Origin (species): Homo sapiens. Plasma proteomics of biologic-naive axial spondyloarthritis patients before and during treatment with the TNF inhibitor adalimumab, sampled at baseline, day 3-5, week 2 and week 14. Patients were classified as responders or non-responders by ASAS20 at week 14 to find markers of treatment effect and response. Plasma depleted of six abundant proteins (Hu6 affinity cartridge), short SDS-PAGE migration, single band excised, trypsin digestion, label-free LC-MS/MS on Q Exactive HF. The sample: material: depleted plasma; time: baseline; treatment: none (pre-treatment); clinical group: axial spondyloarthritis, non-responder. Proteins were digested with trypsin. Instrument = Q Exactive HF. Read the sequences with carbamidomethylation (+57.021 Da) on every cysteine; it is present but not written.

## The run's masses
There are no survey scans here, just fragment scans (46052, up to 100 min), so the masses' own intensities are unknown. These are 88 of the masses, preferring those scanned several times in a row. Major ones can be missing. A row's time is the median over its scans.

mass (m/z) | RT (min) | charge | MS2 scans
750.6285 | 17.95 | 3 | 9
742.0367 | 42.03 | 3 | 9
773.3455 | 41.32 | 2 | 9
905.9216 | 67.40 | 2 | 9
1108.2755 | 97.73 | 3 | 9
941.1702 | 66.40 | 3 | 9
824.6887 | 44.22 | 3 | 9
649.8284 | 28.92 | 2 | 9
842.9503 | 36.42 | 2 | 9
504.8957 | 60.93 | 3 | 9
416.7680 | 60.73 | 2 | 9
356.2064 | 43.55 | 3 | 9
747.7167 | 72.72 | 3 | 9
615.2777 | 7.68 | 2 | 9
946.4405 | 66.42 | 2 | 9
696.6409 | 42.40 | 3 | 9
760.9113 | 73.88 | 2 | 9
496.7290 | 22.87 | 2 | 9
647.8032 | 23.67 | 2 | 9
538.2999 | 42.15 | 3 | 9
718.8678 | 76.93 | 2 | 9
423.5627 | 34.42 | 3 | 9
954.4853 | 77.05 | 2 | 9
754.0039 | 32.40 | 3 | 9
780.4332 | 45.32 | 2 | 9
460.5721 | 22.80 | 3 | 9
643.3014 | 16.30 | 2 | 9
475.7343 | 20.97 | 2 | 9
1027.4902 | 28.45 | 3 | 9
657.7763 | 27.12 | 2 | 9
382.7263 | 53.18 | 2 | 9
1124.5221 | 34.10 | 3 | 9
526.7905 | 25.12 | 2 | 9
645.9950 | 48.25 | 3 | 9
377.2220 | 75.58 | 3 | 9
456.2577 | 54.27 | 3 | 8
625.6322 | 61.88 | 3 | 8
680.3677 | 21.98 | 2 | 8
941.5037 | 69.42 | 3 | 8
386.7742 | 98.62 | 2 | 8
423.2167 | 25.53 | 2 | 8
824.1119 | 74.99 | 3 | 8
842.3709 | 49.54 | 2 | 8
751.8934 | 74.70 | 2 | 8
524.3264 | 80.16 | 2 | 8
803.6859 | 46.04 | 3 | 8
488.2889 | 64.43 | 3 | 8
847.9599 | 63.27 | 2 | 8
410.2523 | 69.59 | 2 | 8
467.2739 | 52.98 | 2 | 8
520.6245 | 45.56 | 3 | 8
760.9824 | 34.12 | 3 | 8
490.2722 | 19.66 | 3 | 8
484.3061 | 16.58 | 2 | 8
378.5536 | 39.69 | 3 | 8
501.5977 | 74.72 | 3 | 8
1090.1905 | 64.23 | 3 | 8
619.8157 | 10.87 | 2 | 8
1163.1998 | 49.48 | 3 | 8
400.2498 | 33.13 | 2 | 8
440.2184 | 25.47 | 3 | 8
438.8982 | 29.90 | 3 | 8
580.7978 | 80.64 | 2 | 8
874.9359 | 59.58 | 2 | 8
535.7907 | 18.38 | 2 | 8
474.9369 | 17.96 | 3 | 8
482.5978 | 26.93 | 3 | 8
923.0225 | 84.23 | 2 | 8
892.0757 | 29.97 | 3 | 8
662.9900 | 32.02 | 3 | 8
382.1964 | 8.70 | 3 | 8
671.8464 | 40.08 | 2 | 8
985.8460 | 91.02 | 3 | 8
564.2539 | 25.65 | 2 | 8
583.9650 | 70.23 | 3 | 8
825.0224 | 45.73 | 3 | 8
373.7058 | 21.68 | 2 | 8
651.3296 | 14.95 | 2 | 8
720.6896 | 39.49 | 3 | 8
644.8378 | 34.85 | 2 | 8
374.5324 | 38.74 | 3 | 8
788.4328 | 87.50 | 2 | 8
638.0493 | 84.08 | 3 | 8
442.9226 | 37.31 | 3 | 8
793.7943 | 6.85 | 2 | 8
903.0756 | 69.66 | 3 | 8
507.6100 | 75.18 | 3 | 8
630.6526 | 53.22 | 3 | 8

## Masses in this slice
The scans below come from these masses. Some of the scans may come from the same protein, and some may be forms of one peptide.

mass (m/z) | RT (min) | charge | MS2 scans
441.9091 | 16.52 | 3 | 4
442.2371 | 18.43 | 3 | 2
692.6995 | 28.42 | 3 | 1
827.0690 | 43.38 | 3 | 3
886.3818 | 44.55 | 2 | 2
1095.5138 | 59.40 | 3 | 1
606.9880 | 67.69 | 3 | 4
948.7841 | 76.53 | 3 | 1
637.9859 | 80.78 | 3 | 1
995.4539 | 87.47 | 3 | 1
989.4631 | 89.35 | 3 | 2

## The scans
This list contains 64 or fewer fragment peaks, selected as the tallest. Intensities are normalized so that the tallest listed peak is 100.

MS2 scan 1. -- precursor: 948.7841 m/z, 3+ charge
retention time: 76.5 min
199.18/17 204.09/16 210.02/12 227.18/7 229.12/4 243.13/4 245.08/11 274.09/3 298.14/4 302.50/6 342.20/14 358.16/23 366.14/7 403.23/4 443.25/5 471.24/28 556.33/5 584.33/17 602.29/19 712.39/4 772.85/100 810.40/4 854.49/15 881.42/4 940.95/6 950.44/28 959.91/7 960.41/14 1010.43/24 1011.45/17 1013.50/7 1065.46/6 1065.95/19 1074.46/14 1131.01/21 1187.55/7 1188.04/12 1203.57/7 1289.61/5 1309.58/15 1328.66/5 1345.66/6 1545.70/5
Peak annotations: a2+ (199.18), b2+ (227.18), int. LD (229.12), int. EL (243.13), int. DE (245.08), b3+ (342.20), int. LDE (358.16), a4+ (443.25), b4+ (471.24), a5+ (556.33), b5+ (584.33), y10++ (602.29), y13++ (772.85), y16++ (959.91), y16++ isotope (960.41), y17++ (1010.43), y18-H2O++ (1065.46), y18-NH3++ (1065.95), y18++ (1074.46), y19++ (1131.01), y20++ (1187.55), y20++ isotope (1188.04), y10+ (1203.57), y22++ (1309.58)
Peptide matches:
#1 ILDELLQTCVDPEDCPVCEVAGRR - 90%
Source protein: von Willebrand factor (VWF, P04275)

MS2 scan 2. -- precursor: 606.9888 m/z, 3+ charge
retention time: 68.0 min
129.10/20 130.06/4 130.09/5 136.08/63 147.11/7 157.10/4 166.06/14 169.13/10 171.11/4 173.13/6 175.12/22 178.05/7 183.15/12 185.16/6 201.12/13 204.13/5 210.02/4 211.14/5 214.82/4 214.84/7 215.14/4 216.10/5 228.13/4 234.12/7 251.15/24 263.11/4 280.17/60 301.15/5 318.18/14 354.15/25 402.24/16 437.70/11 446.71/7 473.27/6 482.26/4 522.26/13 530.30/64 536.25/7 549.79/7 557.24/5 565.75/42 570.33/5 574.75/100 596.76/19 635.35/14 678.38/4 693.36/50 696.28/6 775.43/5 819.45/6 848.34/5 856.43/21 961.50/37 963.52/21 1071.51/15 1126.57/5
Peak annotations: immonium Y (136.08), a2+ (157.10), int. VA (171.11), int. SL-CO (173.13), y1+ (175.12), int. SL (201.12), int. SQ (216.10), int. AGV (228.13), int. HL (251.15), b3-H2O+ (280.17), b6++ (318.18), y4+ (402.24), b9++ (482.26), b5+ (522.26), y6+ (530.30), b6+ (635.35), y7+ (693.36), y8+ (856.43), b9+ (963.52), y10+ (1071.51), b10+ (1126.57)
Peptide matches:
#1 PSLSHLLSQYYGAGVAR - 99%
Source protein: N-acetylmuramoyl-L-alanine amidase (PGLYRP2, Q96PD5)

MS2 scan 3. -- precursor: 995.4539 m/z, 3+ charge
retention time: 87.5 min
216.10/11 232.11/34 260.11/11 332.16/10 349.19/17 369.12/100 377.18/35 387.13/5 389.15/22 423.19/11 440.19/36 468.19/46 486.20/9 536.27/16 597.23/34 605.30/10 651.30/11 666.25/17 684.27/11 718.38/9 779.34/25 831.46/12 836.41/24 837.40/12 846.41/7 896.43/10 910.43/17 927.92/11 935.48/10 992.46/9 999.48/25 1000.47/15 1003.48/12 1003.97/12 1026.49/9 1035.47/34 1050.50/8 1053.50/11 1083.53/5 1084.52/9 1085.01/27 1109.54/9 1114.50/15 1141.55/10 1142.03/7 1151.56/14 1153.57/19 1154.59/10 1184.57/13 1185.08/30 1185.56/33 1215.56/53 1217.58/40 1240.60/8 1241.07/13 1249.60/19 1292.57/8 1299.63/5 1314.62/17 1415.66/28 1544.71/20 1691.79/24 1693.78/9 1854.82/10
Peak annotations: int. SQ (216.10), int. CV-CO (232.11), int. CV (260.11), int. YGK (349.19), b3-H2O+ (369.12), b3+ (387.13), int. CVE (389.15), y3+ (423.19), b4-H2O+ (468.19), b4+ (486.20), y4+ (536.27), b5-H2O+ (597.23), y5+ (651.30), b6-H2O+ (684.27), y7+ (836.41), y14-H2O++ (837.40), y14++ (846.41), b8-H2O+ (896.43), y15++ (927.92), y8-CH4SO+ (935.48), y8+ (999.48), y17-H2O++ (1026.49), y17++ (1035.47), y18++ (1085.01), y19-CH4SO++ (1109.54), y9+ (1114.50), y19++ (1141.55), y10-CH4SO+ (1151.56), y20++ (1185.08), y10+ (1215.56), y21-CH4SO++ (1217.58), y21-H2O++ (1240.60), y21-NH3++ (1241.07), y21++ (1249.60), b11+ (1292.57), y11+ (1314.62), y12+ (1415.66), y13+ (1544.71), y14+ (1691.79), y15+ (1854.82)
Peptide matches:
#1 EPCVESLVSQYFQ(deam)TVTDYGKDLM(ox)EK picked at isotope +1 - 90%
Source protein: Apolipoprotein A-II (APOA2, P02652)

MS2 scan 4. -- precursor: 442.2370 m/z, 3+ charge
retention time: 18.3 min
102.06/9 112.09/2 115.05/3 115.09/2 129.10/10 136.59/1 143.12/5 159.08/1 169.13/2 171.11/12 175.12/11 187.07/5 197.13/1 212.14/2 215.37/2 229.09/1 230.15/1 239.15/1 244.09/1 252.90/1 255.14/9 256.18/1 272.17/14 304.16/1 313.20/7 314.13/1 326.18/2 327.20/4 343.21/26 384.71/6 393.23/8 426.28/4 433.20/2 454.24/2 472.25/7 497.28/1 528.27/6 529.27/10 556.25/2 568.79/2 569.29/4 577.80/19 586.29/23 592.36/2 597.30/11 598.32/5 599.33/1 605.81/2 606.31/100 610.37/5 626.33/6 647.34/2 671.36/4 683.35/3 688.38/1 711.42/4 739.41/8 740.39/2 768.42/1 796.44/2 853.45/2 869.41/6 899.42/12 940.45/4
Peak annotations: immonium E (102.06), immonium R-NH3 (112.09), int. GG (115.05), y2++ (136.59), a2+ (143.12), int. Q(deam)G-CO (159.08), b2+ (171.11), y1+ (175.12), int. Q(deam)G (187.07), int. Q(deam)GG (244.09), y2-NH3+ (255.14), int. VR (256.18), y2+ (272.17), int. GVR (313.20), int. PSQ(deam) (314.13), y3-NH3+ (326.18), y3+ (343.21), b4+ (426.28), y4-H2O+ (454.24), y4+ (472.25), y10++ (528.27), y5+ (529.27), y11-H2O++ (568.79), y11++ (577.80), y6+ (586.29), b6-H2O+ (592.36), y12-H2O++ (597.30), y12++ (606.31), b6+ (610.37), a7+ (711.42), b7+ (739.41), b8+ (796.44), b9+ (853.45), y9+ (899.42)
Peptide matches:
#1 LGVRPSQ(deam)GGEAPR - 99%
Source protein: Fibronectin (FN1, P02751)

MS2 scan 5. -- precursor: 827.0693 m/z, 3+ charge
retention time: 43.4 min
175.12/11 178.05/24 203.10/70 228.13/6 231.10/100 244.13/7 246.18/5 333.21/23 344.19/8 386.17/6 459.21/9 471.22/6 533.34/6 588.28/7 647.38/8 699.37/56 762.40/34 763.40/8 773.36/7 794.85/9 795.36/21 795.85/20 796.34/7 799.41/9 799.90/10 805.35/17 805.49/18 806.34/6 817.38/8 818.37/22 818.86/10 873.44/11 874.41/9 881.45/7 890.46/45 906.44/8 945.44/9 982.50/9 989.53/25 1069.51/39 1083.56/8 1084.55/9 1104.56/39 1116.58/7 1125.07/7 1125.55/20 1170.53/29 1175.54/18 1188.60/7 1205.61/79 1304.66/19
Peak annotations: a2+ (203.10), int. VQ (228.13), b2+ (231.10), int. DK (244.13), y2+ (246.18), y3+ (333.21), b3+ (344.19), b4+ (459.21), y5+ (533.34), b10++ (588.28), y6+ (647.38), y7+ (762.40), b14++ (795.36), y8-NH3+ (873.44), b8-H2O+ (881.45), y8+ (890.46), y9+ (989.53), y10+ (1104.56), y20++ (1125.07), b10+ (1175.54), y11-NH3+ (1188.60), y11+ (1205.61), y12+ (1304.66)
Peptide matches:
#1 TEIDKPSQM(ox)Q(deam)VTDVQDNSISVK - 50%
#2 TEIDKPSQ(deam)M(ox)QVTDVQDNSISVK - 40%
Source protein: Fibronectin (FN1, P02751)

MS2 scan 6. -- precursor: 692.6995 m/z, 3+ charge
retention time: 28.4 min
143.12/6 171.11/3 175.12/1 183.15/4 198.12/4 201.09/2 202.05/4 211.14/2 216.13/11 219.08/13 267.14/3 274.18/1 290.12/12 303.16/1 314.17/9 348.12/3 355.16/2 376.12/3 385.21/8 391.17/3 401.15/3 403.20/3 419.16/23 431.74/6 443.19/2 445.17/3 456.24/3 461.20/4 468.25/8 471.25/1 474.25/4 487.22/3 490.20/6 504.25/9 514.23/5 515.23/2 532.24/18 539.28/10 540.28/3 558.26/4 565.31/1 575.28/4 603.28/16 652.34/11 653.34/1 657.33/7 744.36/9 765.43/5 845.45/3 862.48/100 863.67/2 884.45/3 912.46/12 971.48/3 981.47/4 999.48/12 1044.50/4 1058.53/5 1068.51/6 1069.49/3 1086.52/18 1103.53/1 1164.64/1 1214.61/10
Peak annotations: a2+ (143.12), b2+ (171.11), y1+ (175.12), int. PI-CO (183.15), int. SK-H2O (198.12), int. PI (211.14), int. SK (216.13), y7++ (431.74), int. PASSK (471.25), y4+ (565.31), y5+ (652.34), b7+ (657.33), b8+ (744.36), y6+ (765.43), y7-NH3+ (845.45), y7+ (862.48), a10+ (884.45), b10+ (912.46), b11-H2O+ (981.47), b11+ (999.48), a12+ (1058.53), b12-H2O+ (1068.51), b12-NH3+ (1069.49), b12+ (1086.52), y10+ (1164.64), b13+ (1214.61)
Peptide matches:
#1 AVTGRGDSPASSKPISINYR - 99%
Source protein: Fibronectin (FN1, P02751)

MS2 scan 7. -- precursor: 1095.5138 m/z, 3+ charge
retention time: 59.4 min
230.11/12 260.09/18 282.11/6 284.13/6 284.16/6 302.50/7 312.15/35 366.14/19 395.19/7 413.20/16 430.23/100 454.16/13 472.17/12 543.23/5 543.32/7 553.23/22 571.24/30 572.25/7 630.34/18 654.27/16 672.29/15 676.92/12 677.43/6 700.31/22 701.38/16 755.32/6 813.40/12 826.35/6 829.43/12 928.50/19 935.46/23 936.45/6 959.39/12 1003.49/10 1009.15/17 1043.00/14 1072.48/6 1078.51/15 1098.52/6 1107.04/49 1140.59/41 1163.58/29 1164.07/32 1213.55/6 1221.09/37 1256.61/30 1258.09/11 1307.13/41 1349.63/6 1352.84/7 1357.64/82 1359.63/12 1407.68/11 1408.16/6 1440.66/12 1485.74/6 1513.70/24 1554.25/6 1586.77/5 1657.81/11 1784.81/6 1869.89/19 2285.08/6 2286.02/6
Peak annotations: b3+ (260.09), int. PDA (284.13), int. PDV (312.15), y4-NH3+ (413.20), y4+ (430.23), b5-H2O+ (454.16), b5+ (472.17), y5+ (543.32), b6-H2O+ (553.23), b6+ (571.24), y6+ (630.34), b7-H2O+ (654.27), b7+ (672.29), y7+ (701.38), b8-H2O+ (755.32), b9-H2O+ (826.35), y8+ (829.43), y9+ (928.50), y18++ (935.46), b10+ (959.39), y30+++ (1009.15), y20++ (1043.00), b11+ (1072.48), y21++ (1078.51), y22-NH3++ (1098.52), y22++ (1107.04), y11+ (1140.59), y23++ (1163.58), y24++ (1221.09), y25++ (1256.61), y26++ (1307.13), y13+ (1357.64), y14+ (1485.74), y15+ (1586.77), y16+ (1657.81), y18+ (1869.89)
Peptide matches:
#1 DGSPDVTTADIGANTPDATKGCPDVQASLPDAK - 99%
Source protein: N-acetylmuramoyl-L-alanine amidase (PGLYRP2, Q96PD5)

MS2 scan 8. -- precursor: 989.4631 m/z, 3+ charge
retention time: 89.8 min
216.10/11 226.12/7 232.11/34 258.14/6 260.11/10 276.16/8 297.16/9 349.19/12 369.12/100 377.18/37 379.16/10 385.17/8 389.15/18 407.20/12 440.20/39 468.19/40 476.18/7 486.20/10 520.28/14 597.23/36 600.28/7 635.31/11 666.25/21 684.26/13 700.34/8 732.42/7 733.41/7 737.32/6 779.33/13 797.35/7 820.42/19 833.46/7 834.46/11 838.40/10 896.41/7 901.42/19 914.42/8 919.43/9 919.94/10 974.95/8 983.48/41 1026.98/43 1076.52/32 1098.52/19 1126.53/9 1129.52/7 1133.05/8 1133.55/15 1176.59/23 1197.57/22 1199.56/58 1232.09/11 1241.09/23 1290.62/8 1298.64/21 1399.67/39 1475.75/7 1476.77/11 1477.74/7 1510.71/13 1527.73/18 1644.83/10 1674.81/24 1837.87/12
Peak annotations: int. SQ (216.10), int. CV-CO (232.11), y2-H2O+ (258.14), int. CV (260.11), y2+ (276.16), int. YGK (349.19), b3-H2O+ (369.12), int. FQT (377.18), int. SQY (379.16), int. CVE (389.15), y3+ (407.20), b4-H2O+ (468.19), int. CVES (476.18), b4+ (486.20), y4+ (520.28), b5-H2O+ (597.23), y10++ (600.28), y5+ (635.31), b6-H2O+ (684.26), y12++ (700.34), b7-H2O+ (797.35), y7+ (820.42), b8-H2O+ (896.41), b8+ (914.42), y15++ (919.43), y16-NH3++ (974.95), y8+ (983.48), y17++ (1026.98), y18++ (1076.52), y9+ (1098.52), b10+ (1129.52), y19++ (1133.05), y19++ isotope (1133.55), y20++ (1176.59), y10+ (1199.56), y21-H2O++ (1232.09), y21++ (1241.09), y22++ (1290.62), y11+ (1298.64), y12+ (1399.67), y13-NH3+ (1510.71), y13+ (1527.73), y14+ (1674.81), y15+ (1837.87)
Peptide matches:
#1 EPCVESLVSQYFQTVTDYGKDLMEK - 99%
Source protein: Apolipoprotein A-II (APOA2, P02652)

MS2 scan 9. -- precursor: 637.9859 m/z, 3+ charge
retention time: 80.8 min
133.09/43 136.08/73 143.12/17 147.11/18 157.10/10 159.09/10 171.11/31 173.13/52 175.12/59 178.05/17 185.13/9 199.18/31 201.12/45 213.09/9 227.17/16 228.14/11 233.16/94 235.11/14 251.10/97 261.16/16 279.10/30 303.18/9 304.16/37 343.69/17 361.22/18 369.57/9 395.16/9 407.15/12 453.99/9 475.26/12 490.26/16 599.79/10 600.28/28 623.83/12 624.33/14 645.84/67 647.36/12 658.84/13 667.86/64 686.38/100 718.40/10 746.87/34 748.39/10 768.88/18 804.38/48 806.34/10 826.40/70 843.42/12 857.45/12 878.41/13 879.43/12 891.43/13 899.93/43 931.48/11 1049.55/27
Peak annotations: y1+ (175.12), a2+ (233.16), b2+ (261.16), y6++ (343.69), y3+ (361.22), y4+ (490.26), y6+ (686.38), y14++ (768.88), y15++ (826.40), y16++ (899.93)
Peptide matches:
#1 LFDSDPITVTVPVEVSR with a potassium ion in place of a proton (+37.956 Da); the site is not settled - 40%
Source protein: Clusterin (CLU, P10909), if the peptide is right

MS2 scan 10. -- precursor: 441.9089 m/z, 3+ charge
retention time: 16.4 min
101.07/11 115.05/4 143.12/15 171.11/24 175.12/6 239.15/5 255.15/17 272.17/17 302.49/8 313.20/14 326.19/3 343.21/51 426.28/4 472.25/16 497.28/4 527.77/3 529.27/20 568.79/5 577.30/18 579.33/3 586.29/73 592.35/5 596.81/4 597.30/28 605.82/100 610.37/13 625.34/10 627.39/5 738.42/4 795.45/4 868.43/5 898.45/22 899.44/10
Compared with scan 4, the neutral mass is about 0.98 Da lighter. Shared peaks include that scan's b4+, b6+, y1+, y2+, y3+, y4+, y5+ and y6+. Shifted by that mass, divided by the ion's charge: that scan's b7+ to 738.42, b8+ to 795.45, y10++ to 527.77, y11++ to 577.30, y12++ to 605.82.
Peak annotations: immonium Q (101.07), int. GG (115.05), a2+ (143.12), b2+ (171.11), y1+ (175.12), y2-NH3+ (255.15), y2+ (272.17), int. GVR (313.20), y3-NH3+ (326.19), y3+ (343.21), b4+ (426.28), y4+ (472.25), y10++ (527.77), y5+ (529.27), y11-NH3++ (568.79), y11++ (577.30), y6+ (586.29), b6-H2O+ (592.35), y12-H2O++ (596.81), y12-NH3++ (597.30), y12++ (605.82), b6+ (610.37), b7+ (738.42), b8+ (795.45)
Peptide matches:
#1 LGVRPSQGGEAPR - 99%
Source protein: Fibronectin (FN1, P02751)

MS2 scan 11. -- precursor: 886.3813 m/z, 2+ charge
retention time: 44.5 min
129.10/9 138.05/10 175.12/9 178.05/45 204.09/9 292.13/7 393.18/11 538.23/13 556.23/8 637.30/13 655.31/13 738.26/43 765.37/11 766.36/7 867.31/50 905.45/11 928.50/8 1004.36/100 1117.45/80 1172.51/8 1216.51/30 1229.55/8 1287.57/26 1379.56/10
Peak annotations: y1+ (175.12), b3+ (292.13), b4+ (393.18), b5-H2O+ (538.23), b5+ (556.23), b6-H2O+ (637.30), b6+ (655.31), y6+ (738.26), y7+ (867.31), b8+ (905.45), y8+ (1004.36), y9+ (1117.45), y10+ (1216.51), y11+ (1379.56)
Peptide matches:
#1 SGFTYVLHEGECCGR - 99%
Source protein: von Willebrand factor (VWF, P04275)

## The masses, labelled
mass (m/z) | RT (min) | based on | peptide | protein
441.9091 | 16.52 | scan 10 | LGVRPSQGGEAPR | FN1
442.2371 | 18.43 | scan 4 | LGVRPSQ(deam)GGEAPR | FN1
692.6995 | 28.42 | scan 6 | AVTGRGDSPASSKPISINYR | FN1
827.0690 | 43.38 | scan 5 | TEIDKPSQM(ox)Q(deam)VTDVQDNSISVK (site uncertain) | FN1
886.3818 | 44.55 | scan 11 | SGFTYVLHEGECCGR | VWF
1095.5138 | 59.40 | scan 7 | DGSPDVTTADIGANTPDATKGCPDVQASLPDAK | PGLYRP2
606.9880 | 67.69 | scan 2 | PSLSHLLSQYYGAGVAR | PGLYRP2
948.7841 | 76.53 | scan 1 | ILDELLQTCVDPEDCPVCEVAGRR | VWF
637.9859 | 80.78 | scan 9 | LFDSDPITVTVPVEVSR plus a potassium ion in place of a proton (+37.956 Da), site not determined (only a guess) | CLU, if the peptide is right
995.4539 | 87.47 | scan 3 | EPCVESLVSQYFQ(deam)TVTDYGKDLM(ox)EK picked at isotope +1 | APOA2
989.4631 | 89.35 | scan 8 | EPCVESLVSQYFQTVTDYGKDLMEK | APOA2

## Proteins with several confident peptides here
- Scans 1 and 11: 2 peptides of von Willebrand factor (VWF, P04275). These scans cover residues 1182-1205 and 2479-2493 of its 2813 residues.
- Scans 2 and 7: 2 peptides of N-acetylmuramoyl-L-alanine amidase (PGLYRP2, Q96PD5). These scans cover residues 175-207 and 294-310 of its 576 residues.
- Scans 4, 5, 6 and 10: 3 peptides of Fibronectin (FN1, P02751). These scans cover residues 1117-1129 and 1611-1652 of its 2477 residues.